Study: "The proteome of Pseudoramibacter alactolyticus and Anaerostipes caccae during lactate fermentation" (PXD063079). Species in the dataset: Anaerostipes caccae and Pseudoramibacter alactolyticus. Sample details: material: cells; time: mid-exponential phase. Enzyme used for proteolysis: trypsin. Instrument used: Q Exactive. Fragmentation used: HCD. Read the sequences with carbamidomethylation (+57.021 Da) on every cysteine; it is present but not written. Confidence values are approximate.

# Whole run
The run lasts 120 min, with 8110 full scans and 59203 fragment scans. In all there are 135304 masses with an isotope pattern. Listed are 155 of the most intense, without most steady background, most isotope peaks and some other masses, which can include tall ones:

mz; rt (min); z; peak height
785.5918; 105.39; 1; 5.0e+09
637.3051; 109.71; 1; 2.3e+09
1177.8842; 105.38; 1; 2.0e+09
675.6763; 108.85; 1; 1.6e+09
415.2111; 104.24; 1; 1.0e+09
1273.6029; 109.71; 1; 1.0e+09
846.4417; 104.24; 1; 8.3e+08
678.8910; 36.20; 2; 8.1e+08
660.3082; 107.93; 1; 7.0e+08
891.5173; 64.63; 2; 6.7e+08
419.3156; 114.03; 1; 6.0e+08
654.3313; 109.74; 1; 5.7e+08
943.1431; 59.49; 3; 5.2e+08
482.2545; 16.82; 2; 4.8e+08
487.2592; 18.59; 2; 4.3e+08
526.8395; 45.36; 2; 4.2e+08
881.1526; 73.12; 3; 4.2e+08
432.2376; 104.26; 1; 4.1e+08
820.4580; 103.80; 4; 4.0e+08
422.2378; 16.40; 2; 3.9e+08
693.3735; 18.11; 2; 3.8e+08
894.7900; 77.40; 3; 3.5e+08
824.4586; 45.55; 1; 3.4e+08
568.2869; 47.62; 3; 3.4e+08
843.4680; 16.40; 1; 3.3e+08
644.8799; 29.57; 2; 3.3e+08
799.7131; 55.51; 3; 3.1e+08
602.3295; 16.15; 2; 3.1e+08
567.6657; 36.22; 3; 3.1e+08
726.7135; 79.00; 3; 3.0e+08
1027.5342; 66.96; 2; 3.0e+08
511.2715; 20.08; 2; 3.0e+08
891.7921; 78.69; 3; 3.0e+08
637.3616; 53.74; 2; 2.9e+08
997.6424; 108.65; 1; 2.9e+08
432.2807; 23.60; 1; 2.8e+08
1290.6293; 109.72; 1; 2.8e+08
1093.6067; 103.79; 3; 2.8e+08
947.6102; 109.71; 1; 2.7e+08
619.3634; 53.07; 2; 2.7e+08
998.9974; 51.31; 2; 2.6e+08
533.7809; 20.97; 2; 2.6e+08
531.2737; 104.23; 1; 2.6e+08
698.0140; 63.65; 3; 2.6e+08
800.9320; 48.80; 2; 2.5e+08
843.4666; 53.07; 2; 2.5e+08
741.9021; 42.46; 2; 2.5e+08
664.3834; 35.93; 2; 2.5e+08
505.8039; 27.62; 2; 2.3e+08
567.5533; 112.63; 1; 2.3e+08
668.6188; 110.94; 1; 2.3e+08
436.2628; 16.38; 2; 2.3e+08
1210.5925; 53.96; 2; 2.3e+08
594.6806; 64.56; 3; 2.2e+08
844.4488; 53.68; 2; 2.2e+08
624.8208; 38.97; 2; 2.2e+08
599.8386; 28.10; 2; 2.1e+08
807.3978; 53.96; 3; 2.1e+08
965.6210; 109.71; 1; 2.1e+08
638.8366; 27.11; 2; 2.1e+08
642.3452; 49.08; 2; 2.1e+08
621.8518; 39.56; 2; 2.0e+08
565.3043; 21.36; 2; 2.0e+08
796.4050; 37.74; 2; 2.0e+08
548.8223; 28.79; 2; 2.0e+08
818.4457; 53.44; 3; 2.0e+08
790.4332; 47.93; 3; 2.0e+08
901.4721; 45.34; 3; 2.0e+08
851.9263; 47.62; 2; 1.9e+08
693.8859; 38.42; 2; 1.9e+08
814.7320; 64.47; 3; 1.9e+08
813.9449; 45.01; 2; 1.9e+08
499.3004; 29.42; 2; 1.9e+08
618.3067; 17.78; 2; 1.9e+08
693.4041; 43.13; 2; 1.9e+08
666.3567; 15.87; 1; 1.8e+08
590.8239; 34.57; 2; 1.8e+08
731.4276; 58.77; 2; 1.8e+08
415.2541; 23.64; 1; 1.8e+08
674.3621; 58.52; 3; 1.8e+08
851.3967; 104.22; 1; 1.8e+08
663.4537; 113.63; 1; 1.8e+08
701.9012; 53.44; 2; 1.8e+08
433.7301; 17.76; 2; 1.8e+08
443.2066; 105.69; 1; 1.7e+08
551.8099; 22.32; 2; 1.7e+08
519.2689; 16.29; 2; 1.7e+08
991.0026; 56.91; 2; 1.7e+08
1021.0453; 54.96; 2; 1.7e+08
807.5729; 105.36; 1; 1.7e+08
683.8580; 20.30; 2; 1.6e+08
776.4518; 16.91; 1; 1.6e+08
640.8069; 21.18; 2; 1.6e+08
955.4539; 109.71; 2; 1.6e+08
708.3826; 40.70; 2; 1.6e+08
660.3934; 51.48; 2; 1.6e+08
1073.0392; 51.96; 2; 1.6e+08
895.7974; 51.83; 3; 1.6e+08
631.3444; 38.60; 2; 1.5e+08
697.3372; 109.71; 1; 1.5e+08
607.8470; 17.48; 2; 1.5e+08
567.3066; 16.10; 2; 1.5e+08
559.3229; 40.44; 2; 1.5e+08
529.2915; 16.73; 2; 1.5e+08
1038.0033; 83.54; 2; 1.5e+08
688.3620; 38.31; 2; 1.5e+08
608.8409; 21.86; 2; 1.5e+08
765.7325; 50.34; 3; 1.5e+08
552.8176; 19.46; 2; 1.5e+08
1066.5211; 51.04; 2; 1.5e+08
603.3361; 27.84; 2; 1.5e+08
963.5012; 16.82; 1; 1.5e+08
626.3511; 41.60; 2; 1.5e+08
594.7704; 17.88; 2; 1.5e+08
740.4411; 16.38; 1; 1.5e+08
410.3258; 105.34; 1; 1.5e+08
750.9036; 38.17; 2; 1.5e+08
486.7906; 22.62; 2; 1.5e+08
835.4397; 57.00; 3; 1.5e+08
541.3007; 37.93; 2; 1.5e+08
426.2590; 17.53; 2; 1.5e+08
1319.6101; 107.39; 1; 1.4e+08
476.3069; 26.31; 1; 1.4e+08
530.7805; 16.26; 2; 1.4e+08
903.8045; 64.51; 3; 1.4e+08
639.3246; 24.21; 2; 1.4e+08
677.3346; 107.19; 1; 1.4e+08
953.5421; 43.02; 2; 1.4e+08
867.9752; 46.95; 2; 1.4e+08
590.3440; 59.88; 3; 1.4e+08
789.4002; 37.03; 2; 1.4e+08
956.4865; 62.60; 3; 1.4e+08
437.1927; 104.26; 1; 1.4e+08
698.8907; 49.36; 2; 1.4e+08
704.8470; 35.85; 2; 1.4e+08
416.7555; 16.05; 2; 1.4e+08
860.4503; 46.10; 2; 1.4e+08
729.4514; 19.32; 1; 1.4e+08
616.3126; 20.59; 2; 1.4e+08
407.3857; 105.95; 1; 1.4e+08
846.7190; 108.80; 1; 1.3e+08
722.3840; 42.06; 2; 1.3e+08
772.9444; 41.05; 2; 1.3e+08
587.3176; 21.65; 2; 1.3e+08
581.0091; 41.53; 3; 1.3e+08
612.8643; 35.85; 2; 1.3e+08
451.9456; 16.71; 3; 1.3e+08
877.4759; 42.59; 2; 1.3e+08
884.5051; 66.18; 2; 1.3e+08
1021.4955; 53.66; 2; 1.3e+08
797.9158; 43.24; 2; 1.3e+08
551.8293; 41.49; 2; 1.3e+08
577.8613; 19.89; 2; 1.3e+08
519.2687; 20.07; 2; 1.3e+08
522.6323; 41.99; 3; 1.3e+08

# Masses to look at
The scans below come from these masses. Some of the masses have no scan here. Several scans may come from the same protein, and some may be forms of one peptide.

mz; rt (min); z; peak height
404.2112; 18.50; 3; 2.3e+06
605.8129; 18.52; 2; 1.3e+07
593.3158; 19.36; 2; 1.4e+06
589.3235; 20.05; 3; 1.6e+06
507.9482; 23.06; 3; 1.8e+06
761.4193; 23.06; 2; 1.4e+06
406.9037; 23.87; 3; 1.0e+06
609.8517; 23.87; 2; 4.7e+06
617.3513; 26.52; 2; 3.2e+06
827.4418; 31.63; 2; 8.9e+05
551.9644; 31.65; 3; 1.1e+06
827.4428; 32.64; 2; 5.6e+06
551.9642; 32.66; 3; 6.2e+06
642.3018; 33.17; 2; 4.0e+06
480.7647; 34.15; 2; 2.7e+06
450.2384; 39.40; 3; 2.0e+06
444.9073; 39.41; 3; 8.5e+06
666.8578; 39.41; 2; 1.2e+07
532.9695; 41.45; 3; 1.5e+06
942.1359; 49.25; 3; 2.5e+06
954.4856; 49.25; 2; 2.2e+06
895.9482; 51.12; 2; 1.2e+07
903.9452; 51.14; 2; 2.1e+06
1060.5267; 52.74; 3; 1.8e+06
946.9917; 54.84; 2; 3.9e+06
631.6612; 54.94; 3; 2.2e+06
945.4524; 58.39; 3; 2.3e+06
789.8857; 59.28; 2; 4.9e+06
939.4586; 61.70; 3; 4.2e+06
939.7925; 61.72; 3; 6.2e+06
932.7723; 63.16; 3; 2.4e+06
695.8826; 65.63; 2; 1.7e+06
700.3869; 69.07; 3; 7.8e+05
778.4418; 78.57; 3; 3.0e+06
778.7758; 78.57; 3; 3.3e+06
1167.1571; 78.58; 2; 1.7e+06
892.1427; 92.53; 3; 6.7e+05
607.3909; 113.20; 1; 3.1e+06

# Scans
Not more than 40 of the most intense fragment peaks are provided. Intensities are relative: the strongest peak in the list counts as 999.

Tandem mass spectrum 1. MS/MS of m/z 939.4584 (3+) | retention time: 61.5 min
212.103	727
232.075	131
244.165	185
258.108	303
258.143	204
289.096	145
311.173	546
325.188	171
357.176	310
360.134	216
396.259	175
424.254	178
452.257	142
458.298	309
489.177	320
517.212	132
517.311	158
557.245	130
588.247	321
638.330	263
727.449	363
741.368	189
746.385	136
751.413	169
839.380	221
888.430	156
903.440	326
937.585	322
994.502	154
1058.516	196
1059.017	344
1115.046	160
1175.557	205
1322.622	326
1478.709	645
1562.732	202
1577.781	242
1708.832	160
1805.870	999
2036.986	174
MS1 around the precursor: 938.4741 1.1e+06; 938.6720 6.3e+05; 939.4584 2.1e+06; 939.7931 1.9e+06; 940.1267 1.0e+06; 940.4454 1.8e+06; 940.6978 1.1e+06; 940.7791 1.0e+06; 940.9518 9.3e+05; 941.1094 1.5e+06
Explained peaks:
212.103 internal PN
232.075 b(2)
244.165 y(2)
258.108 internal QE
289.096 internal CQ
311.173 internal PNV
325.188 internal LPN
357.176 internal QEV
360.134 b(3)
424.254 internal VLPN
489.177 b(4)
517.212 internal CQEV
588.247 b(5)
638.330 internal PNVPMV
741.368 y(6)
888.430 y(7)
903.440 y(16)(2+)
1058.516 y(19)(2+)
1059.017 y(19)(2+)+i
1175.557 y(10)
1322.622 y(11)
1478.709 y(13)
1577.781 y(14)
1708.832 y(15)
1805.870 y(16)
Possible peptides: {"ACQEVLPNVPMVGVFDTAFHQTMPK": "high, 99%"}
Protein: Acetate kinase (ackA, E6MEM9)

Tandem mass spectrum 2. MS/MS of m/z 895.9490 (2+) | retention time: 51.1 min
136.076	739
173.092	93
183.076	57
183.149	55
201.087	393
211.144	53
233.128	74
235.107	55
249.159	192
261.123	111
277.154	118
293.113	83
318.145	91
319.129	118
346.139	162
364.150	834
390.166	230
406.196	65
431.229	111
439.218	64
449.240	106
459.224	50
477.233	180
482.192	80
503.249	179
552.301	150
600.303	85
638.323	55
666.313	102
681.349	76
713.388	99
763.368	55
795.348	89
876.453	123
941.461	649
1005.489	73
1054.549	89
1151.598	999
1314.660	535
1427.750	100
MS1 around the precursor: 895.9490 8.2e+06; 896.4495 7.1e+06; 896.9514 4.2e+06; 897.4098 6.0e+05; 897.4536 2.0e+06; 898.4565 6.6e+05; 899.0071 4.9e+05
Explained peaks:
136.076 immonium Y
173.092 a(2)
183.076 b(2)-18
183.149 internal PL-28
201.087 b(2)
211.144 internal PL
233.128 internal YP-28
235.107 internal AY
249.159 internal YI-28
261.123 internal YP
277.154 internal YI
293.113 internal YE
346.139 b(3)-18
364.150 b(3)
390.166 internal PYE
406.196 internal YEL
439.218 y(3)
449.240 a(4)
459.224 b(4)-18
477.233 b(4)
503.249 internal LPYE
552.301 y(4)
600.303 internal PLPYE
666.313 internal PYELY
681.349 y(5)
713.388 internal PLPYEL
941.461 y(7)
1054.549 y(8)
1151.598 y(9)
1314.660 y(10)
1427.750 y(11)
Possible peptides: {"EAYIYPLPYELYEK": "high, 99%"}
Protein: Acetate kinase (ackA, E6MEM9)

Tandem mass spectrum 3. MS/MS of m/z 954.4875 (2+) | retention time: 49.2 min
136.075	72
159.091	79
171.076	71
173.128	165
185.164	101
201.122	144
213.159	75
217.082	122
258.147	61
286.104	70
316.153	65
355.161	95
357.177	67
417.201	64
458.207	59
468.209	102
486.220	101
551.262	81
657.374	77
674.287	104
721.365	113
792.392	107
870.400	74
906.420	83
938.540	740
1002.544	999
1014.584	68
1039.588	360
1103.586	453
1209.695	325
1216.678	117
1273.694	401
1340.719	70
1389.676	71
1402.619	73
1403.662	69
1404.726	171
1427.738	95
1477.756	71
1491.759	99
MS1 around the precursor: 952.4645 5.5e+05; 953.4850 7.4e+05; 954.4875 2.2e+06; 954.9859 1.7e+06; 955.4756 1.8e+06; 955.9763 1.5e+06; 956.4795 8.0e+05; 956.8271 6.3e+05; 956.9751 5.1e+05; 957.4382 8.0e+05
Explained peaks:
173.128 a(2)
201.122 b(2)
217.082 internal DT
316.153 b(3)
417.201 b(4)
486.220 b(5)-18
551.262 y(5)
674.287 b(7)-18
721.365 y(7)
792.392 y(8)
906.420 b(9)
938.540 y(10)-64
1002.544 y(10)
1039.588 y(11)-64
1103.586 y(11)
1209.695 y(13)-64
1216.678 y(12)
1273.694 y(13)
1404.726 y(14)
1491.759 y(15)
Possible peptides: {"SIDTSMGLTPLAGLAM[Oxidation]GTR": "high, 99%"}
Protein: Acetate kinase (ackA, E6MEM9)

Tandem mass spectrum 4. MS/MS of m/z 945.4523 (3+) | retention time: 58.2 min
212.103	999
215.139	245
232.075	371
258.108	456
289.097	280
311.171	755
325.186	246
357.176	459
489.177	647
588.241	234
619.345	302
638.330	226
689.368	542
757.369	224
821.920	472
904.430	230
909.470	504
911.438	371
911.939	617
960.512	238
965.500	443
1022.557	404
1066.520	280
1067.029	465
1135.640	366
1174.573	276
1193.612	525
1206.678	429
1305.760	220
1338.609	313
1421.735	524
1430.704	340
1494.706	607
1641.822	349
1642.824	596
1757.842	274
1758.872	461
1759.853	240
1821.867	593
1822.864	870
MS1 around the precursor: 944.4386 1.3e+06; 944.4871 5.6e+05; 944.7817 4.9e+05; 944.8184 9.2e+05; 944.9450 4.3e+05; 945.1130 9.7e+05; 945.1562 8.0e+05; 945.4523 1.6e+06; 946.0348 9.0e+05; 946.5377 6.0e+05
Explained peaks:
232.075 b(2)
357.176 internal QEV
489.177 b(4)
588.241 b(5)
757.369 y(6)
904.430 y(7)
911.438 y(16)(2+)
911.939 y(16)(2+)+i
1067.029 y(19)(2+)
1338.609 y(11)
1430.704 y(13)-64
1494.706 y(13)
1642.824 b(15)
1757.842 b(16)
1821.867 y(16)
1822.864 y(16)+i
Possible peptides: {"ACQEVLPN[Deamidated]VPMVGVFDTAFHQTM[Oxidation]PK with an M+1 precursor": "low, 55%", "ACQEVLPNVPMVGVFDTAFHQTM[Oxidation]PK with an M+2 precursor": "very low, 30%"}
A deamidated peptide is hard to tell from a heavier isotope of the unmodified one.
Protein: Acetate kinase (ackA, E6MEM9)

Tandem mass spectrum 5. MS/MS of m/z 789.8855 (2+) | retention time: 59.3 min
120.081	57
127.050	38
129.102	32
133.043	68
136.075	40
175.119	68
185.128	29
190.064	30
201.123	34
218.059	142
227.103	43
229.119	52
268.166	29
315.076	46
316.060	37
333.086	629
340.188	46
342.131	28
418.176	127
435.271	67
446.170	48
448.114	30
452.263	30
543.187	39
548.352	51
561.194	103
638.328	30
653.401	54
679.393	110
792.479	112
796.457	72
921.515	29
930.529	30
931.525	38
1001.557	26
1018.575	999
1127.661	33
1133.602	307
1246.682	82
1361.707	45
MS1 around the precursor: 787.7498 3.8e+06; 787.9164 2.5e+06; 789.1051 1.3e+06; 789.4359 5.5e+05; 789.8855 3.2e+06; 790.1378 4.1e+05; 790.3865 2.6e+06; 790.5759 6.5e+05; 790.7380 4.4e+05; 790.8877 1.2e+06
Explained peaks:
120.081 immonium F
133.043 a(1)
175.119 y(1)
190.064 a(2)
201.123 internal DI-28
218.059 b(2)
227.103 internal PE
229.119 internal DI
315.076 b(3)-18
333.086 b(3)
340.188 internal PEI
342.131 internal DPE
418.176 a(4)
435.271 y(3)
446.170 b(4)
452.263 y(7)-18(2+)
543.187 b(5)-18
548.352 y(4)
561.194 b(5)
679.393 y(5)
792.479 y(6)
921.515 y(7)
1001.557 y(8)-17
1018.575 y(8)
1133.602 y(9)
1246.682 y(10)
1361.707 y(11)
Possible peptides: {"CGDIDPEIMIFLR": "high, 99%"}
Protein: Acetate kinase (ackA, E6MEM9)

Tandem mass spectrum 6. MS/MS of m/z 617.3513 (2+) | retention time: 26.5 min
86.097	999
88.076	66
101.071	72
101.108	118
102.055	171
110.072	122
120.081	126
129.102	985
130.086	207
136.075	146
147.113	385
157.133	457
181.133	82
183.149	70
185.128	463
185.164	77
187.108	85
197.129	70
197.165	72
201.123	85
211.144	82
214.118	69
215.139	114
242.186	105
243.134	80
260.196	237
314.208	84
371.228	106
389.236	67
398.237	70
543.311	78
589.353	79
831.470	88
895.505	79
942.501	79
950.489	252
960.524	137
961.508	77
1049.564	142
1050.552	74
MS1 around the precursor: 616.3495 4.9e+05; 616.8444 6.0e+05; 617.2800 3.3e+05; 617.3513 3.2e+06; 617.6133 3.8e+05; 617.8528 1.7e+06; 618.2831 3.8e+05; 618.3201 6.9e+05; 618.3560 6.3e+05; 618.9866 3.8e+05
Explained peaks:
86.097 immonium L/I
101.071 immonium Q
101.108 immonium K
102.055 immonium E
129.102 y(1)-18
130.086 y(1)-17
136.075 immonium Y
147.113 y(1)
157.133 a(2)
185.128 b(2)
214.118 internal VN
242.186 y(2)-18
260.196 y(2)
398.237 b(4)
950.489 y(8)
1049.564 y(9)
Possible peptides: {"ALVNEQYGVIK": "fairly high, 90%"}
Protein: Acetate kinase (ackA, E6MEM9)

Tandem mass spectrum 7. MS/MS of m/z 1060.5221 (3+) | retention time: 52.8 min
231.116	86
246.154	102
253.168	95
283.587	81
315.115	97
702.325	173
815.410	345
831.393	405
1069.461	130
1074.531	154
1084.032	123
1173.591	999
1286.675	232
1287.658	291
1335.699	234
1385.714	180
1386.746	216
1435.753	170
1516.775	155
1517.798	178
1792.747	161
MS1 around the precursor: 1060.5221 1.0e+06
Explained peaks:
231.116 internal MV
246.154 y(2)
702.325 b(6)
815.410 b(7)
831.393 b(16)(2+)
1074.531 b(10)
1173.591 y(10)
1286.675 y(11)
1516.775 y(13)
Possible peptides: {"RGEEMVISTADSATNVMVIPTNEELMIAR with an M+2 precursor": "medium, 80%", "RGEEMVISTADSATN[Deamidated]VMVIPTNEELMIAR with an M+1 precursor": "very low, 10%"}
A deamidated peptide is hard to tell from a heavier isotope of the unmodified one.
Protein: Acetate kinase (ackA, E6MEM9)

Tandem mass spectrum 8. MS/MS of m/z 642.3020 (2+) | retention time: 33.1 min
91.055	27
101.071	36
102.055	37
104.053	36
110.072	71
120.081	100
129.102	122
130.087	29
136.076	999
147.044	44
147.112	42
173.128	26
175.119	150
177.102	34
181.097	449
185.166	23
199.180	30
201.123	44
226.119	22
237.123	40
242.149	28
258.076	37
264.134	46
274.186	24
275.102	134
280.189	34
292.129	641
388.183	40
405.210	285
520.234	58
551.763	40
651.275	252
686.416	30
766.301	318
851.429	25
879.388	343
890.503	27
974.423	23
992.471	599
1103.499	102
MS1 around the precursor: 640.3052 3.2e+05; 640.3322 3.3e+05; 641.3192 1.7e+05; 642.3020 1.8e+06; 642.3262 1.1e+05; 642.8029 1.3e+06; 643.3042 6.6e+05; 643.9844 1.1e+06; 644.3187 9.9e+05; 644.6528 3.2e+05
Explained peaks:
101.071 immonium Q
102.055 immonium E
104.053 immonium M
136.076 immonium Y
175.119 y(1)
242.149 internal QL
264.134 a(2)
275.102 b(2)-17
292.129 b(2)
388.183 b(3)-17
405.210 b(3)
520.234 y(4)
551.763 y(9)-18(2+)
651.275 y(5)
766.301 y(6)
879.388 b(7)
992.471 y(8)
1103.499 y(9)-17
Possible peptides: {"YQLLDMDTER": "high, 99%"}
Protein: Acetate kinase (ackA, E6MEM9)

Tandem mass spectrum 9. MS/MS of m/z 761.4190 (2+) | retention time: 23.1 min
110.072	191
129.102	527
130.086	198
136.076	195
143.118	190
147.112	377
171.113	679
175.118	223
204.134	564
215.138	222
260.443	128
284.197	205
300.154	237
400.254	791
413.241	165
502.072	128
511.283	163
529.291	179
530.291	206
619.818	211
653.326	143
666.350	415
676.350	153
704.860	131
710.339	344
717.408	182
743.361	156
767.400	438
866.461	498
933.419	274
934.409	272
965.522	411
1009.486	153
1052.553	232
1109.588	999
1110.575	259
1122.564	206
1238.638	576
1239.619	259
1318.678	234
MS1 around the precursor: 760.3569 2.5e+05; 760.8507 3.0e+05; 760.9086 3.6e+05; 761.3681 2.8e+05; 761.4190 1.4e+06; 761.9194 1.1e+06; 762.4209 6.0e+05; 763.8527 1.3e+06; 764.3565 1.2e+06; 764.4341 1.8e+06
Explained peaks:
110.072 immonium H
129.102 y(1)-18
130.086 y(1)-17
143.118 a(2)
147.112 y(1)
171.113 b(2)
204.134 y(2)
284.197 b(3)
300.154 internal GIE
400.254 y(4)
413.241 b(4)
511.283 y(5)-18
529.291 y(5)
619.818 y(12)(2+)
666.350 y(6)
676.350 y(13)(2+)
704.860 y(14)(2+)
767.400 y(7)
866.461 y(8)
965.522 y(9)
1052.553 y(10)
1109.588 y(11)
1122.564 b(11)
1238.638 y(12)
1318.678 b(13)
Possible peptides: {"IGIEGSVVTHEPVGK": "high, 99%"}
Protein: Acetate kinase (ackA, E6MEM9)

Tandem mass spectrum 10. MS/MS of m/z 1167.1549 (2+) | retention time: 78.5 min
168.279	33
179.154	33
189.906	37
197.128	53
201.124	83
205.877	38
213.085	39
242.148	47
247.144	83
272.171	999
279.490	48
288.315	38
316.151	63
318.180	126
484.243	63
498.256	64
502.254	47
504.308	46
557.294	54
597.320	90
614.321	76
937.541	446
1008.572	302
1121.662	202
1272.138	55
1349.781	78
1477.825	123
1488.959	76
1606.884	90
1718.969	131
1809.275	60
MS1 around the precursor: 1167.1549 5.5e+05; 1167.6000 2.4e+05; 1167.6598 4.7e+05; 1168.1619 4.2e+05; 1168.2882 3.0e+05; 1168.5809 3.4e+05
Explained peaks:
201.124 b(2)
213.085 internal DP
242.148 internal LQ
272.171 y(2)
316.151 b(3)
484.243 b(5)-18
502.254 b(5)
557.294 y(5)
597.320 b(6)-18
614.321 y(6)
937.541 y(9)
1008.572 y(10)
1121.662 y(11)
1477.825 y(14)
1606.884 b(15)
1718.969 y(16)
Possible peptides: {"SLDVSILQENLLAPILGIGDPR": "high, 99%"}
Protein: DUF1015 domain-containing protein (HMP0721_1076, E6MGE3)

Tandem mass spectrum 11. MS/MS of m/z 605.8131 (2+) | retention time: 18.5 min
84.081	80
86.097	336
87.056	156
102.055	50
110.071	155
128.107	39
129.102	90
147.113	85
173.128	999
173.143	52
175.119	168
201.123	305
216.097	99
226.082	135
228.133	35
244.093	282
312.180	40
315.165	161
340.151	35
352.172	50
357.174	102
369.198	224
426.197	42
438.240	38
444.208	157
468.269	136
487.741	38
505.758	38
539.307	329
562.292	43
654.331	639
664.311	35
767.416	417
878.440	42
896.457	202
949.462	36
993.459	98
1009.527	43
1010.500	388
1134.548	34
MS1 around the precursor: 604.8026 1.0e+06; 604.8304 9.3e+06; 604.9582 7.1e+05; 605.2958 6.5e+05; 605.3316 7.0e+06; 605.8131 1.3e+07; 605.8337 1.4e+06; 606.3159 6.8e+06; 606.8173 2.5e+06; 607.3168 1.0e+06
Explained peaks:
86.097 immonium L/I
87.056 immonium N
102.055 immonium E
110.071 immonium H
173.128 a(2)
175.119 y(1)
201.123 b(2)
216.097 internal NE-28
226.082 internal NE-18
228.133 internal LN
244.093 internal NE
312.180 y(2)
315.165 b(3)
352.172 y(3)-17
357.174 internal LNE
369.198 y(3)
426.197 b(4)-18
444.208 b(4)
468.269 y(4)
505.758 y(9)(2+)
539.307 y(5)
562.292 y(10)(2+)
654.331 y(6)
767.416 y(7)
878.440 y(8)-18
896.457 y(8)
993.459 y(9)-17
1010.500 y(9)
Possible peptides: {"SLNEIDAVGHR": "high, 99%"}
Protein: Acetate kinase (ackA, E6MEM9)

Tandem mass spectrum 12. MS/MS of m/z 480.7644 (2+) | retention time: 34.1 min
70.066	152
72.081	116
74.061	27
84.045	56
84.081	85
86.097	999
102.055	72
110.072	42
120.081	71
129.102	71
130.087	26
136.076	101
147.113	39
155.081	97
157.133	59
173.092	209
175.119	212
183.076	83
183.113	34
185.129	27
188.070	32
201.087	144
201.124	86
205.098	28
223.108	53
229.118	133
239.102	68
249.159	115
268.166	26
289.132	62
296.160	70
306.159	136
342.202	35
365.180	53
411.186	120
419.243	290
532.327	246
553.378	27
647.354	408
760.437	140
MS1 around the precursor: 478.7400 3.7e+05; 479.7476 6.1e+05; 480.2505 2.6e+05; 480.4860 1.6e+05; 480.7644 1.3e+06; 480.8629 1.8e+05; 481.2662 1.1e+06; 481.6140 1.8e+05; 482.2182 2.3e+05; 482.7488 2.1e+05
Explained peaks:
84.045 immonium E-18
86.097 immonium L/I
102.055 a(1)
157.133 internal AL-28
173.092 a(2)
175.119 y(1)
183.076 b(2)-18
185.129 internal AL
201.087 b(2)
201.124 internal LD-28
229.118 internal LD
289.132 y(2)-17
296.160 b(3)-18
306.159 y(2)
342.202 internal LDI
411.186 b(4)-18
419.243 y(3)
532.327 y(4)
647.354 y(5)
760.437 y(6)
Possible peptides: {"EALDIIMR": "high, 99%"}
Protein: Acetate kinase (ackA, E6MEM9)

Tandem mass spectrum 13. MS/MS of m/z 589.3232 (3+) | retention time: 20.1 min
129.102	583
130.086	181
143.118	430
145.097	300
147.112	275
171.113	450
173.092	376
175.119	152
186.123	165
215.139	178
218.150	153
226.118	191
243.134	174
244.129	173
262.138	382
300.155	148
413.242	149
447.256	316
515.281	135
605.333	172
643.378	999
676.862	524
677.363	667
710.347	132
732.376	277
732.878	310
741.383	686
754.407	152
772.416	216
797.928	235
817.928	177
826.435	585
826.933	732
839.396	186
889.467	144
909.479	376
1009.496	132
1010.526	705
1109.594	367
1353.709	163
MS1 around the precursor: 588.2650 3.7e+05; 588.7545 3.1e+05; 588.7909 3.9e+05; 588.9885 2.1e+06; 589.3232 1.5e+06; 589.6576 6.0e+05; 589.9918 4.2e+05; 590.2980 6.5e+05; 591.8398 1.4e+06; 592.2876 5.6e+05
Explained peaks:
129.102 y(1)-18
130.086 y(1)-17
143.118 a(2)
147.112 y(1)
171.113 b(2)
186.123 internal GK
215.139 internal IE-28
243.134 internal IE
244.129 y(2)-18
262.138 y(2)
300.155 internal GIE
413.242 b(4)
447.256 y(4)
643.378 y(6)
676.862 y(13)(2+)
677.363 y(13)(2+)+i
732.376 y(14)-18(2+)
732.878 y(14)-18(2+)+i
741.383 y(14)(2+)
754.407 y(7)-18
772.416 y(7)
797.928 y(15)(2+)
817.928 y(16)-17(2+)
826.435 y(16)(2+)
826.933 y(16)(2+)+i
909.479 y(8)
1010.526 y(9)
1109.594 y(10)
Possible peptides: {"IGIEGSVVTHEPVGKDK with an M+1 precursor": "high, 99%"}
Protein: Acetate kinase (ackA, E6MEM9)

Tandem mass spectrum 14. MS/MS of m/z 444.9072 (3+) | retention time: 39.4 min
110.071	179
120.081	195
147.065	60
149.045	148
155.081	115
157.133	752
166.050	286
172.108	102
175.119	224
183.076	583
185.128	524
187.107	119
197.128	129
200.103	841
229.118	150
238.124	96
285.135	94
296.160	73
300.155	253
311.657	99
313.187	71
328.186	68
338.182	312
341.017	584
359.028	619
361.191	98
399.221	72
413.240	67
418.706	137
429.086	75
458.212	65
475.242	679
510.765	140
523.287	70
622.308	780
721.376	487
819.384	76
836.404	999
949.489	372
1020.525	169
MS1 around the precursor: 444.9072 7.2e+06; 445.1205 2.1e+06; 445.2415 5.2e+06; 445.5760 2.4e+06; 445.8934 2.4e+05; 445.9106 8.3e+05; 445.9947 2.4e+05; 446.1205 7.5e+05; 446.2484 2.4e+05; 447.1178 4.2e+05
Explained peaks:
110.071 immonium H
120.081 immonium F
157.133 internal LA-28
172.108 a(2)
175.119 y(1)
183.076 b(2)-17
185.128 internal LA
200.103 b(2)
229.118 internal LD
238.124 y(3)(2+)
285.135 internal FH
296.160 b(3)-17
300.155 internal ALD
311.657 y(4)(2+)
313.187 b(3)
328.186 internal LDV
338.182 y(2)
361.191 y(5)(2+)
399.221 internal ALDV
413.240 internal LALD
418.706 y(6)(2+)
458.212 y(3)-17
475.242 y(3)
510.765 y(8)(2+)
622.308 y(4)
721.376 y(5)
819.384 y(6)-17
836.404 y(6)
949.489 y(7)
1020.525 y(8)
Possible peptides: {"AQLALDVFHYR": "high, 99%"}
Protein: Acetate kinase (ackA, E6MEM9)

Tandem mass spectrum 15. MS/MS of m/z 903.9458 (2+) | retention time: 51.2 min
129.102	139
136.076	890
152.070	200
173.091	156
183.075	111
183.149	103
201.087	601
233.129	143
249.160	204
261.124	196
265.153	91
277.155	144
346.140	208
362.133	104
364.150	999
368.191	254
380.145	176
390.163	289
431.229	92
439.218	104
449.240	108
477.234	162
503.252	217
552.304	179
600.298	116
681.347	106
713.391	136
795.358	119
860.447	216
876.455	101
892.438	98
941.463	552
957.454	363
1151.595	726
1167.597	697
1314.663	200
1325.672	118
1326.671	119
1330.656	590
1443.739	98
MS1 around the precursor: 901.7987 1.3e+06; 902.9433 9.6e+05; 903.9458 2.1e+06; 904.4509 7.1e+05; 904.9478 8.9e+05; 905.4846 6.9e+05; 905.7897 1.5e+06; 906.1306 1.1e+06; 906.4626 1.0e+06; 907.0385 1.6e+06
Explained peaks:
129.102 y(1)-18
136.076 immonium Y
173.091 a(2)
183.075 b(2)-18
201.087 b(2)
233.129 internal PY-28
249.160 internal YI-28
261.124 internal PY
277.155 internal YI
346.140 b(3)-18
364.150 b(3)
390.163 internal PYE
439.218 y(3)
449.240 a(4)
477.234 b(4)
503.252 internal LPYE
552.304 y(4)
681.347 y(5)
795.358 internal PYELYE
941.463 y(7)
1167.597 y(9)
1330.656 y(10)
1443.739 y(11)
Possible peptides: {"EAYIYP[Oxidation]LPYELYEK": "low, 40%", "EAYIYPLP[Oxidation]YELYEK": "very low, 35%"}
Same sequence; the site is what is uncertain.
Protein: Acetate kinase (ackA, E6MEM9), if the peptide is right

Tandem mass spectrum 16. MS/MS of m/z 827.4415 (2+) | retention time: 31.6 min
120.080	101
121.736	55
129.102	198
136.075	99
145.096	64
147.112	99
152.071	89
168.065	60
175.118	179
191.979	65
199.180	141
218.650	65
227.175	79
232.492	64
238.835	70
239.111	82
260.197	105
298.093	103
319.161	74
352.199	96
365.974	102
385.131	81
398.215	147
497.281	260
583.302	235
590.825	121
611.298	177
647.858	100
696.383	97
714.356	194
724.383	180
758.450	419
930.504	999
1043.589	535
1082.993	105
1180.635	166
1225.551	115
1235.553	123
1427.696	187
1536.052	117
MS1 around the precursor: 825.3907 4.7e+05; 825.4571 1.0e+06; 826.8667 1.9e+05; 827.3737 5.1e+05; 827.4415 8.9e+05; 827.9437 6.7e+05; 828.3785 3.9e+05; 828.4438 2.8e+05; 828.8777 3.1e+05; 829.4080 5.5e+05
Explained peaks:
175.118 y(1)
199.180 a(2)
227.175 b(2)
385.131 internal SCH
583.302 a(5)
590.825 y(12)(2+)
611.298 b(5)
696.383 a(6)
714.356 y(14)(2+)
724.383 b(6)
758.450 y(8)
930.504 y(10)
1043.589 y(11)
1180.635 y(12)
1427.696 y(14)
Possible peptides: {"LISCHLGN[Deamidated]GASIAAIR": "fairly high, 90%"}
Protein: Acetate kinase (ackA, E6MEM9)

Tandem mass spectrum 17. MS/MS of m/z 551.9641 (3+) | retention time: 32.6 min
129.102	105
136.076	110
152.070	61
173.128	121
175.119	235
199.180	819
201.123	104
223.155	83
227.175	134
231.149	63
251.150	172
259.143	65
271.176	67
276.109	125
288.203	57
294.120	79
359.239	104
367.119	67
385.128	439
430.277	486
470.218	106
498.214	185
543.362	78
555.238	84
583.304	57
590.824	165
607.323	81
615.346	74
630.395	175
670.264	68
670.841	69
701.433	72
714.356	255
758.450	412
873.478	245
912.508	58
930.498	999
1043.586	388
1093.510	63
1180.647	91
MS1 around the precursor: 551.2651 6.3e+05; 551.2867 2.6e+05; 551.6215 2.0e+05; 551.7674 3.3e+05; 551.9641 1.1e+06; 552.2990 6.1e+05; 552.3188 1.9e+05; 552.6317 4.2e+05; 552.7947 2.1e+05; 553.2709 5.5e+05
The same neutral mass as scan 16, at another charge. Shared peaks include scan 16's b(2), y(1), y(8), y(10), y(11), y(12), y(12)(2+) and y(14)(2+).
Explained peaks:
173.128 internal IS-28
175.119 y(1)
199.180 a(2)
201.123 internal IS
223.155 internal HL-28
227.175 b(2)
251.150 internal HL
271.176 y(2)-17
288.203 y(2)
359.239 y(3)
367.119 internal SCH-18
385.128 internal SCH
430.277 y(4)
498.214 internal ISCH
543.362 y(5)
590.824 y(12)(2+)
630.395 y(6)
670.841 y(13)(2+)
701.433 y(7)
714.356 y(14)(2+)
758.450 y(8)
873.478 y(9)
930.498 y(10)
1043.586 y(11)
1093.510 b(11)-18
1180.647 y(12)
Possible peptides: {"LISCHLGN[Deamidated]GASIAAIR": "high, 99%"}
Protein: Acetate kinase (ackA, E6MEM9)

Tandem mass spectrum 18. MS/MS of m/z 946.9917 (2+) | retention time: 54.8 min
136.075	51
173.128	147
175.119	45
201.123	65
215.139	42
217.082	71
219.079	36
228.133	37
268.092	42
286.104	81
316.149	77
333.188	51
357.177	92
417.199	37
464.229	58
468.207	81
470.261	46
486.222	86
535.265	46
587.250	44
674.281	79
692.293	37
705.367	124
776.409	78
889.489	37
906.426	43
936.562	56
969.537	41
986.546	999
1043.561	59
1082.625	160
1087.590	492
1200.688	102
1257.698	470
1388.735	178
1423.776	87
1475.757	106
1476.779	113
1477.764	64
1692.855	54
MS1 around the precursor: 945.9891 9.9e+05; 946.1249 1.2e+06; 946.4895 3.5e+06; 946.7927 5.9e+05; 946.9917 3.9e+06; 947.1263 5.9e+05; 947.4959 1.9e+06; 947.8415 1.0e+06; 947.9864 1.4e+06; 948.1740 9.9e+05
Explained peaks:
173.128 a(2)
175.119 y(1)
201.123 b(2)
215.139 internal LT
217.082 internal DT
219.079 internal SM
316.149 b(3)
333.188 y(3)
417.199 b(4)
464.229 y(4)
486.222 b(5)-18
535.265 y(5)
674.281 b(7)-18
692.293 b(7)
705.367 y(7)
776.409 y(8)
889.489 y(9)
906.426 b(9)
986.546 y(10)
1087.590 y(11)
1200.688 y(12)
1257.698 y(13)
1388.735 y(14)
1475.757 y(15)
Possible peptides: {"SIDTSMGLTPLAGLAMGTR with an M+1 precursor": "high, 99%"}
Protein: Acetate kinase (ackA, E6MEM9)

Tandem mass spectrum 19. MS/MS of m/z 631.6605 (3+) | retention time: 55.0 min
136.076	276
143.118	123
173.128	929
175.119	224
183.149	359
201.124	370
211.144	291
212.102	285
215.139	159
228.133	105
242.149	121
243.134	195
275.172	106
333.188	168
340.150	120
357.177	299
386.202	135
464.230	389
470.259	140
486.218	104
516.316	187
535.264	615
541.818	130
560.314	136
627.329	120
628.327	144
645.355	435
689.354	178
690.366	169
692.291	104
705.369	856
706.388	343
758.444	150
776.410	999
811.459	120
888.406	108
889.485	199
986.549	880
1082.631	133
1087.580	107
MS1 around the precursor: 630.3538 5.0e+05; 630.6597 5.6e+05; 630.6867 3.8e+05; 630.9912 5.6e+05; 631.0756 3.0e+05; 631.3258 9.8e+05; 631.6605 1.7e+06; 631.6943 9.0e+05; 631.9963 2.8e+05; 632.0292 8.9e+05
Explained peaks:
173.128 a(2)
175.119 y(1)
183.149 internal PL-28
201.124 b(2)
211.144 internal PL
215.139 internal LT
242.149 internal LAG
333.188 y(3)
464.230 y(4)
486.218 b(5)-18
535.264 y(5)
692.291 b(7)
705.369 y(7)
776.410 y(8)
888.406 b(9)-18
889.485 y(9)
986.549 y(10)
1087.580 y(11)
Possible peptides: {"SIDTSMGLTPLAGLAMGTR with an M+1 precursor": "high, 99%"}
Protein: Acetate kinase (ackA, E6MEM9)

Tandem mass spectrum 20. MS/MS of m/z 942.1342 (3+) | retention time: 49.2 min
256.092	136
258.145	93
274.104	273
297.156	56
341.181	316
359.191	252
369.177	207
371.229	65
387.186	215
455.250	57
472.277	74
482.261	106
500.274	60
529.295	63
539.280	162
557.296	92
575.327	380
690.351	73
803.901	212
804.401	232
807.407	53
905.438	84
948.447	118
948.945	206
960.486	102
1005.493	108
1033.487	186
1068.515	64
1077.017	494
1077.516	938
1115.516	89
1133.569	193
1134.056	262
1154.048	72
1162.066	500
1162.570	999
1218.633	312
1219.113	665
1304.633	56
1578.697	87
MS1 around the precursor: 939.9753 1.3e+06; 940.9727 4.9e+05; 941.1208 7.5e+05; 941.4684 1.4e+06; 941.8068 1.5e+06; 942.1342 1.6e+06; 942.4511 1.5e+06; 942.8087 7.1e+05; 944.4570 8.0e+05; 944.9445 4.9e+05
Explained peaks:
256.092 b(3)-18
258.145 internal SGI
274.104 b(3)
359.191 a(4)
369.177 b(4)-18
371.229 internal SGIL
387.186 b(4)
472.277 a(5)
482.261 b(5)-18
500.274 b(5)
529.295 a(6)
539.280 b(6)-18
557.296 b(6)
575.327 y(5)
690.351 y(6)
803.901 y(14)(2+)
804.401 y(14)(2+)+i
948.447 y(17)(2+)
948.945 y(17)(2+)+i
960.486 y(9)
1033.487 y(19)(2+)
1068.515 y(20)-17(2+)
1077.017 y(20)(2+)
1077.516 y(20)(2+)+i
1115.516 b(22)-18(2+)
1133.569 y(21)(2+)
1162.066 y(22)(2+)
1162.570 y(22)(2+)+i
1218.633 y(23)(2+)
Possible peptides: {"ESGILGISGISSDFRDVEQAADTGNKR with an M+2 precursor": "fairly high, 85%"}
Protein: Acetate kinase (ackA, E6MEM9)

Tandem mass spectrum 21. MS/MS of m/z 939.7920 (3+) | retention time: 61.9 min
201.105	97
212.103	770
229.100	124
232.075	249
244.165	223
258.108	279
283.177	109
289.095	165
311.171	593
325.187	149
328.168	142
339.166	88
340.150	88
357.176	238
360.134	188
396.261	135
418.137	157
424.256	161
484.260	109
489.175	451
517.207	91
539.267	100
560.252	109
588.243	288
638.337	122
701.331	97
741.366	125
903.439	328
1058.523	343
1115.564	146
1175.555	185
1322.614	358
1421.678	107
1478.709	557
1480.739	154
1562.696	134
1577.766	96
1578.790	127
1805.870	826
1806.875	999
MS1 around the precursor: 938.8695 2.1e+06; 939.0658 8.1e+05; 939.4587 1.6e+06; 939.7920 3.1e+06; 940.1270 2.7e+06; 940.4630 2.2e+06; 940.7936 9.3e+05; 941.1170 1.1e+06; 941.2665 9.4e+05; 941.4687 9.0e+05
Explained peaks:
201.105 internal PM-28
212.103 internal PN
229.100 internal PM
232.075 b(2)
244.165 y(2)
258.108 internal QE
289.095 internal CQ
311.171 internal PNV
325.187 internal LPN
328.168 internal VPM
339.166 internal QEV-18
357.176 internal QEV
360.134 b(3)
418.137 internal CQE
424.256 internal VLPN
484.260 internal PMVGV
489.175 b(4)
517.207 internal CQEV
539.267 internal PNVPM
560.252 a(5)
588.243 b(5)
638.337 internal PNVPMV
701.331 b(6)
741.366 y(6)
903.439 y(16)(2+)
1058.523 y(19)(2+)
1175.555 y(10)
1322.614 y(11)
1421.678 y(12)
1478.709 y(13)
1577.766 y(14)
1805.870 y(16)
1806.875 y(16)+i
Possible peptides: {"ACQEVLPNVPMVGVFDTAFHQTMPK with an M+1 precursor": "high, 98%"}
Protein: Acetate kinase (ackA, E6MEM9)

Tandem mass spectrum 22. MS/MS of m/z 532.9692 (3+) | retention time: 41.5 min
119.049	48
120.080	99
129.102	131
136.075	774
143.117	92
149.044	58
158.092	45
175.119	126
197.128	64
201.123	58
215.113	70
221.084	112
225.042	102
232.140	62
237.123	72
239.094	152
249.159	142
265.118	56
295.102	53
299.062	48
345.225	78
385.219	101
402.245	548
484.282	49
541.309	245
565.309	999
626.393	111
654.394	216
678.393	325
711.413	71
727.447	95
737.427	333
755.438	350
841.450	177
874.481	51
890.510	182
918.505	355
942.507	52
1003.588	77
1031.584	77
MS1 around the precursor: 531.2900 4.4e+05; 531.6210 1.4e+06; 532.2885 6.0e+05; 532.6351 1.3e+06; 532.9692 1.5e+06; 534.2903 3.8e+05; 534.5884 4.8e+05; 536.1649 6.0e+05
Explained peaks:
120.080 b(2)-17(2+)
136.075 immonium Y
158.092 y(1)-17
175.119 y(1)
215.113 y(2)-17
232.140 y(2)
237.123 internal TY-28
265.118 internal TY
345.225 y(3)
385.219 b(3)
402.245 y(4)
484.282 b(4)
541.309 b(5)
565.309 y(5)
654.394 b(6)
678.393 y(6)
727.447 a(7)
737.427 b(7)-18
755.438 b(7)
841.450 y(7)
890.510 a(8)
918.505 b(8)
942.507 y(8)
1003.588 a(9)
1031.584 b(9)
Possible peptides: {"RVEVGLTYIYGIGR with an M+1 precursor": "high, 99%"}
Protein: Small ribosomal subunit protein uS13 (rpsM, E6MHK0)

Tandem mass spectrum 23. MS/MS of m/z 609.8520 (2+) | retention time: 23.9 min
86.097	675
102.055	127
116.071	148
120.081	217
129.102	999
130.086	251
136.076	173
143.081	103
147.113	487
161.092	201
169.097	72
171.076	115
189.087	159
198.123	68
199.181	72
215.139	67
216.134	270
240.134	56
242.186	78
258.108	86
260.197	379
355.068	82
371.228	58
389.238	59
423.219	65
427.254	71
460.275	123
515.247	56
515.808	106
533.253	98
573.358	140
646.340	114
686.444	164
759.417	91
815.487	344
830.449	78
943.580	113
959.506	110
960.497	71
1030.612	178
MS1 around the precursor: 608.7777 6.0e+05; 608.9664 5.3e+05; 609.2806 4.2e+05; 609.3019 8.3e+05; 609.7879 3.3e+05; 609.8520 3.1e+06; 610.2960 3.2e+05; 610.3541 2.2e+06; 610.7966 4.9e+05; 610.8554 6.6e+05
Explained peaks:
86.097 immonium L/I
102.055 immonium E
129.102 y(1)-18
130.086 y(1)-17
147.113 y(1)
161.092 a(2)
171.076 b(2)-18
189.087 b(2)
198.123 internal SK-18
216.134 internal SK
242.186 y(2)-18
258.108 b(3)-18
260.197 y(2)
371.228 y(3)-18
389.238 y(3)
427.254 internal EILA
460.275 y(4)
515.247 b(5)-18
515.808 y(9)(2+)
533.253 b(5)
573.358 y(5)
646.340 b(6)
686.444 y(6)
759.417 b(7)
815.487 y(7)
943.580 y(8)
959.506 b(9)
1030.612 y(9)
Possible peptides: {"STSKEILAELK": "high, 99%"}
Protein: Small ribosomal subunit protein uS13 (rpsM, E6MHK0)

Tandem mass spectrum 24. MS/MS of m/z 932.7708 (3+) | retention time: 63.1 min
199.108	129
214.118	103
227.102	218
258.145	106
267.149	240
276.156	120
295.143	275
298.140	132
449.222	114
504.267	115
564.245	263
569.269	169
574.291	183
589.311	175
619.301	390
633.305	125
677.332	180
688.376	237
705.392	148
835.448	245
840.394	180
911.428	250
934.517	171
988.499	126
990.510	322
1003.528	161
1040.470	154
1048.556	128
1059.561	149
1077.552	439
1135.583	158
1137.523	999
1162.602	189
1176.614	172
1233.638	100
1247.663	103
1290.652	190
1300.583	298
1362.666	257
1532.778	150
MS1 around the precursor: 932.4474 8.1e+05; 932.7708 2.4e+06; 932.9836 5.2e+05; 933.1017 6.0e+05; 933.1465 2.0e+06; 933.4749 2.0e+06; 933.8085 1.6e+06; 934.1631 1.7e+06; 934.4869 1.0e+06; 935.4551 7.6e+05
Explained peaks:
199.108 internal PE-28
214.118 internal VN
227.102 internal PE
258.145 y(2)-18
267.149 a(2)
276.156 y(2)
295.143 b(2)
298.140 internal PEA
449.222 b(4)-18
564.245 y(4)
569.269 y(9)(2+)
574.291 internal PEAYL
677.332 y(5)
840.394 y(6)
911.428 y(7)
1003.528 b(10)-18
1040.470 y(8)
1135.583 b(11)
1137.523 y(9)
1300.583 y(10)
Possible peptides: {"FFATIGGDLVNMTQYPEAYLCQEK with an M+1 precursor": "low, 45%", "FFATIGGDLVN[Deamidated]MTQYPEAYLCQEK": "very low, 25%", "FFATIGGDLVNMTQ[Deamidated]YPEAYLCQEK": "very low, 15%"}
A deamidated peptide is hard to tell from a heavier isotope of the unmodified one.
Protein: Purine nucleoside phosphorylase (HMP0721_1174, E6MGP1)

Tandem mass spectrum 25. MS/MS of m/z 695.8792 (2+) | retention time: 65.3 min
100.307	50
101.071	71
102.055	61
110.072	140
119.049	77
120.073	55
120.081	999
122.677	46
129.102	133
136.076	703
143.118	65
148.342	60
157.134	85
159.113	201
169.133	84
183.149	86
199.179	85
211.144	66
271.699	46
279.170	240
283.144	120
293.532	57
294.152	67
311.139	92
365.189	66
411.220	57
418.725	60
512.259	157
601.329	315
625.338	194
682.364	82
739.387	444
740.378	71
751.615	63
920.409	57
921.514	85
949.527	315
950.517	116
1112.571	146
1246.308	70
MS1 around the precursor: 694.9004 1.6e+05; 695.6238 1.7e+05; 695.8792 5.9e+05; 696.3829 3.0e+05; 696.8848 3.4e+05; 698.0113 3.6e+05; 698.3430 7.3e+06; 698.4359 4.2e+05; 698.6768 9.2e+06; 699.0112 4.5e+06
Explained peaks:
110.072 immonium H
120.081 immonium F
136.076 immonium Y
183.149 internal PL-28
211.144 internal PL
279.170 y(2)
283.144 internal YF-28
294.152 b(3)
311.139 internal YF
365.189 b(4)
418.725 b(9)(2+)
512.259 b(5)
625.338 b(6)
682.364 b(7)
739.387 b(8)
949.527 b(10)
1112.571 b(11)
Possible peptides: {"GHVAFLGGPLYFL": "high, 99%"}
Protein: Putative CoA-substrate-specific enzyme activase (HMP0721_0746, E6MFG3)

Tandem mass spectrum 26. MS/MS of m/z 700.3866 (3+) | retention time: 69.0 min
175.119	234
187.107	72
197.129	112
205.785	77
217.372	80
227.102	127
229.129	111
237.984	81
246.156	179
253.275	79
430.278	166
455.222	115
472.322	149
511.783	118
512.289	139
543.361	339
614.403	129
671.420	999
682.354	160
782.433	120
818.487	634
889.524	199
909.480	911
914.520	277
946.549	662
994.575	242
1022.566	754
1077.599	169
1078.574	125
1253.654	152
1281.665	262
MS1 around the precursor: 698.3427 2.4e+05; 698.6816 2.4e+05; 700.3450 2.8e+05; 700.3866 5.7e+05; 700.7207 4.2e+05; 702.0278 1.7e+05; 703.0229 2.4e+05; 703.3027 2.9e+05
Explained peaks:
175.119 y(1)
187.107 a(2)
229.129 y(2)-17
246.156 y(2)
472.322 y(4)
511.783 b(10)(2+)
512.289 b(10)(2+)+i
543.361 y(5)
614.403 y(6)
671.420 y(7)
682.354 b(6)
818.487 y(8)
889.524 y(9)
909.480 b(9)
946.549 y(10)
1022.566 b(10)
1077.599 y(11)
1281.665 b(13)
Possible peptides: {"DVVRPDVAGLMGAFGAALIAR": "high, 99%"}
Protein: Putative CoA-substrate-specific enzyme activase (HMP0721_0746, E6MFG3)

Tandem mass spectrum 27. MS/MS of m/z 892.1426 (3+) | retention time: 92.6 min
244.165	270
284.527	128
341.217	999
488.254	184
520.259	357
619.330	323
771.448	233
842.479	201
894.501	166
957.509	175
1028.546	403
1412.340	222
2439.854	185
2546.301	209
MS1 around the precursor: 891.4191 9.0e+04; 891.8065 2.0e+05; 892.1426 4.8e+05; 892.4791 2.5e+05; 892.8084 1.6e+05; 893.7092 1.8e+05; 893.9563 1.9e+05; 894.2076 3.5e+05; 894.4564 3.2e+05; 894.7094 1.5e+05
Explained peaks:
244.165 y(2)
341.217 y(3)
488.254 y(4)
520.259 b(5)
619.330 b(6)
771.448 y(7)
842.479 y(8)
957.509 y(9)
1028.546 y(10)
Possible peptides: {"VAFAMVPTSIAELMAIADAGLLM[Oxidation]PPK with an M+1 precursor": "fairly high, 90%"}
Protein: DUF1015 domain-containing protein (HMP0721_1076, E6MGE3)

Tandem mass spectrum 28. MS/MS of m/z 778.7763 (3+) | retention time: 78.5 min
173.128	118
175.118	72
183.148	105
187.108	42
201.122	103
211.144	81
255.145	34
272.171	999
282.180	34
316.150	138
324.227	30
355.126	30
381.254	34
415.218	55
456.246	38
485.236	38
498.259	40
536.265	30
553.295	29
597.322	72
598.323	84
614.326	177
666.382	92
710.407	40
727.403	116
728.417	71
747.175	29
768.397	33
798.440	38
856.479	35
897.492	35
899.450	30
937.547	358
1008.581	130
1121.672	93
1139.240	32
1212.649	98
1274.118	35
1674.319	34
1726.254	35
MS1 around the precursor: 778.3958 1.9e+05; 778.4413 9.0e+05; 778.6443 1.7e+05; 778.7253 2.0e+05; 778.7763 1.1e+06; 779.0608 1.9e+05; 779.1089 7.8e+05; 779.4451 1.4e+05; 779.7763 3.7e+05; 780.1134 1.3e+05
Explained peaks:
173.128 a(2)
175.118 y(1)
183.148 internal PI-28
187.108 internal VS
201.122 b(2)
211.144 internal PI
255.145 y(2)-17
272.171 y(2)
282.180 internal LAP
316.150 b(3)
324.227 internal PIL
415.218 b(4)
485.236 internal LQEN
597.322 b(6)-18
598.323 b(6)-18+i
614.326 y(6)
666.382 y(13)-17(2+)
710.407 b(7)-18
727.403 y(7)
728.417 b(7)
856.479 b(8)
937.547 y(9)
1008.581 y(10)
1121.672 y(11)
1212.649 b(11)
Possible peptides: {"SLDVSILQENLLAPILGIGDPR with an M+1 precursor": "high, 99%"}
Protein: DUF1015 domain-containing protein (HMP0721_1076, E6MGE3)

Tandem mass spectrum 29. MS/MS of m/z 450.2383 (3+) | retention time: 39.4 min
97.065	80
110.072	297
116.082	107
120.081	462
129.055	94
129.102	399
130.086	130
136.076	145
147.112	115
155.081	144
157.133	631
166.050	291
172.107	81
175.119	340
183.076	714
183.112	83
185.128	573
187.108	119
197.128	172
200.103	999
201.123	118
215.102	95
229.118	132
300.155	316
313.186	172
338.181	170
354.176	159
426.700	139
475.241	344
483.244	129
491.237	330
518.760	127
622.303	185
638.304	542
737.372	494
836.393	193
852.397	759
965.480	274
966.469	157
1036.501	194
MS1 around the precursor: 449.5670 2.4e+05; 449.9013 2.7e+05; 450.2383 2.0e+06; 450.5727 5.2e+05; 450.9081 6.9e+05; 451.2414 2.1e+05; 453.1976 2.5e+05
Against scan 14, this peptide measures about 15.99 Da heavier. Shared peaks include scan 14's b(2), b(3), y(1) and y(2). Moved by the same mass, divided by the ion's charge: scan 14's y(3) to 491.237, y(4) to 638.304, y(5) to 737.372, y(6) to 852.397, y(6)(2+) to 426.700.
Explained peaks:
110.072 immonium H
120.081 immonium F
136.076 immonium Y
157.133 internal LA-28
172.107 a(2)
175.119 y(1)
183.076 b(2)-17
185.128 internal LA
187.108 internal DV-28
200.103 b(2)
201.123 internal LD-28
215.102 internal DV
229.118 internal LD
300.155 internal ALD
313.186 b(3)
338.181 y(2)
426.700 y(6)(2+)
483.244 y(7)(2+)
491.237 y(3)
518.760 y(8)(2+)
638.304 y(4)
737.372 y(5)
852.397 y(6)
965.480 y(7)
Possible peptides: {"AQLALDVFH[Oxidation]YR": "medium, 70%"}
Protein: Acetate kinase (ackA, E6MEM9), if the peptide is right

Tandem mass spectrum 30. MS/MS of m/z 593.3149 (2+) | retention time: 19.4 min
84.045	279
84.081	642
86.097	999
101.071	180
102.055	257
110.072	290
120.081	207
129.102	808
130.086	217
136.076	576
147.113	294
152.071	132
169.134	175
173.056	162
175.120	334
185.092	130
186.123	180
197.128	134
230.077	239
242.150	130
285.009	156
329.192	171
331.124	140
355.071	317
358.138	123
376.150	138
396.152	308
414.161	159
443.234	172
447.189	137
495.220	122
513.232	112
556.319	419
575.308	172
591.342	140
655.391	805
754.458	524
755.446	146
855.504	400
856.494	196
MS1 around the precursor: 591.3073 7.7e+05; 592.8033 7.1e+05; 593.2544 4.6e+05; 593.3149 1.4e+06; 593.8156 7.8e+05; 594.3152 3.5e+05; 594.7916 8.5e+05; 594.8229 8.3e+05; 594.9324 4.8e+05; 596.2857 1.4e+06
Explained peaks:
86.097 immonium L/I
173.056 b(2)
175.120 y(1)
230.077 b(3)
329.192 y(3)
331.124 b(4)
414.161 b(5)-18
443.234 y(4)
513.232 b(6)-18
556.319 y(5)
655.391 y(6)
754.458 y(7)
855.504 y(8)
Possible peptides: {"DGGTTVVINGPR": "high, 99%"}
Protein: Purine nucleoside phosphorylase (HMP0721_1174, E6MGP1)

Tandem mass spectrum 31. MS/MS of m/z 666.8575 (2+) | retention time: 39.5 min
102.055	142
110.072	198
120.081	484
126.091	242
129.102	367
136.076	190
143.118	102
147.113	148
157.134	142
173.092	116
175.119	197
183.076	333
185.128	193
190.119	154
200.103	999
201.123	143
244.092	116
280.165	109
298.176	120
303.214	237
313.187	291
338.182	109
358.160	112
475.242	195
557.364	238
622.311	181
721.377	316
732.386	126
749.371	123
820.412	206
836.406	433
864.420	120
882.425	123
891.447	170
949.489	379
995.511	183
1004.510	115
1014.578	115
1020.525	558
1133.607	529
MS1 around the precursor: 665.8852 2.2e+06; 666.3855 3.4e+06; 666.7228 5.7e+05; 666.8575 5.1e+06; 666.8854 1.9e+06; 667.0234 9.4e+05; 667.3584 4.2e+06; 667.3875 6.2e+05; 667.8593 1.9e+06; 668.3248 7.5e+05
Same neutral mass as scan 14, in a different charge state and at about the same time. The peaks in common include that scan's y(1), y(2), y(3), y(4), y(5), y(6), y(7) and y(8).
Explained peaks:
110.072 immonium H
120.081 immonium F
136.076 immonium Y
157.134 internal LA-28
175.119 y(1)
183.076 b(2)-17
185.128 internal LA
200.103 b(2)
313.187 b(3)
338.182 y(2)
475.242 y(3)
622.311 y(4)
721.377 y(5)
836.406 y(6)
949.489 y(7)
1020.525 y(8)
1133.607 y(9)
Possible peptides: {"AQLALDVFHYR": "high, 99%"}
Protein: Acetate kinase (ackA, E6MEM9)

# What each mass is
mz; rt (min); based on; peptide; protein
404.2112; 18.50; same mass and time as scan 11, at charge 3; SLNEIDAVGHR; ackA
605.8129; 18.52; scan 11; SLNEIDAVGHR; ackA
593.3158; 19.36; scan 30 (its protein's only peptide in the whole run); DGGTTVVINGPR; Purine nucleoside phosphorylase (E6MGP1) (rests on one peptide)
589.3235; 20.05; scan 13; IGIEGSVVTHEPVGKDK with an M+1 precursor; ackA
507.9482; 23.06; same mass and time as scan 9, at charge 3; IGIEGSVVTHEPVGK; ackA
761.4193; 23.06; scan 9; IGIEGSVVTHEPVGK; ackA
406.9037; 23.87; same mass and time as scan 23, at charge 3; STSKEILAELK; rpsM
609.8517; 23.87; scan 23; STSKEILAELK; rpsM
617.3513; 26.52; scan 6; ALVNEQYGVIK; ackA
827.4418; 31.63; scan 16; LISCHLGN[Deamidated]GASIAAIR; ackA
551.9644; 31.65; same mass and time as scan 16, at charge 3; LISCHLGN[Deamidated]GASIAAIR; ackA
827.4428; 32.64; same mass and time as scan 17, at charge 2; LISCHLGN[Deamidated]GASIAAIR; ackA
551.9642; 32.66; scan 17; LISCHLGN[Deamidated]GASIAAIR; ackA
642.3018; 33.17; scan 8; YQLLDMDTER; ackA
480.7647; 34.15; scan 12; EALDIIMR; ackA
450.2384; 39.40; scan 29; AQLALDVFH[Oxidation]YR (uncertain); ackA, if the peptide is right
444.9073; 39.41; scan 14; AQLALDVFHYR; ackA
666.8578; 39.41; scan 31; AQLALDVFHYR; ackA
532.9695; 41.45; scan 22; RVEVGLTYIYGIGR with an M+1 precursor; rpsM
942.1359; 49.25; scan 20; ESGILGISGISSDFRDVEQAADTGNKR with an M+2 precursor; ackA
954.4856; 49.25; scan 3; SIDTSMGLTPLAGLAM[Oxidation]GTR; ackA
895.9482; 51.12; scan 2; EAYIYPLPYELYEK; ackA
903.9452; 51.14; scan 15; EAYIYP[Oxidation]LPYELYEK (only a guess); ackA, if the peptide is right
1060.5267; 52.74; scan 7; RGEEMVISTADSATNVMVIPTNEELMIAR with an M+2 precursor (uncertain); ackA
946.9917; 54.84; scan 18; SIDTSMGLTPLAGLAMGTR with an M+1 precursor; ackA
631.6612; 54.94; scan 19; SIDTSMGLTPLAGLAMGTR with an M+1 precursor; ackA
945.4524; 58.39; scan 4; ACQEVLPN[Deamidated]VPMVGVFDTAFHQTM[Oxidation]PK with an M+1 precursor (uncertain); ackA
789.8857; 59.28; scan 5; CGDIDPEIMIFLR; ackA
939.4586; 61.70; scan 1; ACQEVLPNVPMVGVFDTAFHQTMPK; ackA
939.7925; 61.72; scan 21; ACQEVLPNVPMVGVFDTAFHQTMPK with an M+1 precursor; ackA
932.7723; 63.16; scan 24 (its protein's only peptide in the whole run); FFATIGGDLVNMTQYPEAYLCQEK with an M+1 precursor (uncertain); Purine nucleoside phosphorylase (E6MGP1) (rests on one peptide)
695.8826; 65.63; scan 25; GHVAFLGGPLYFL; Putative CoA-substrate-specific enzyme activase (E6MFG3)
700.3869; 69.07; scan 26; DVVRPDVAGLMGAFGAALIAR; Putative CoA-substrate-specific enzyme activase (E6MFG3)
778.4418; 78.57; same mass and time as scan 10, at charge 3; SLDVSILQENLLAPILGIGDPR; DUF1015 domain-containing protein (E6MGE3)
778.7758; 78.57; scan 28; SLDVSILQENLLAPILGIGDPR with an M+1 precursor; DUF1015 domain-containing protein (E6MGE3)
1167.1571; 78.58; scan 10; SLDVSILQENLLAPILGIGDPR; DUF1015 domain-containing protein (E6MGE3)
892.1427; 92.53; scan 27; VAFAMVPTSIAELMAIADAGLLM[Oxidation]PPK with an M+1 precursor; DUF1015 domain-containing protein (E6MGE3)
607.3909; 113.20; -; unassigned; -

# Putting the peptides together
- Scans 1, 2, 3, 4, 5, 6, 7, 8, 9, 11, 12, 13, 14, 16, 17, 18, 19, 20, 21 and 31: 14 peptides of Acetate kinase (ackA, E6MEM9). These scans cover residues 15-24, 34-50, 62-91, 133-171, 204-219, 223-254, 270-307 and 361-389 of its 398 residues. Scans 15 and 29 may belong here too.
- Scans 10, 27 and 28: 2 peptides of DUF1015 domain-containing protein (HMP0721_1076, E6MGE3). These scans cover residues 322-343 and 370-395 of its 413 residues.
- Scans 22 and 23: 2 peptides of Small ribosomal subunit protein uS13 (rpsM, E6MHK0). These scans cover residues 14-38 of its 122 residues.
- Scans 24 and 30: 2 peptides of Purine nucleoside phosphorylase (HMP0721_1174, E6MGP1). These scans cover residues 193-204 and 213-236 of its 292 residues.
- Scans 25 and 26: 2 peptides of Putative CoA-substrate-specific enzyme activase (HMP0721_0746, E6MFG3). These scans cover residues 207-219 and 554-574 of its 1418 residues.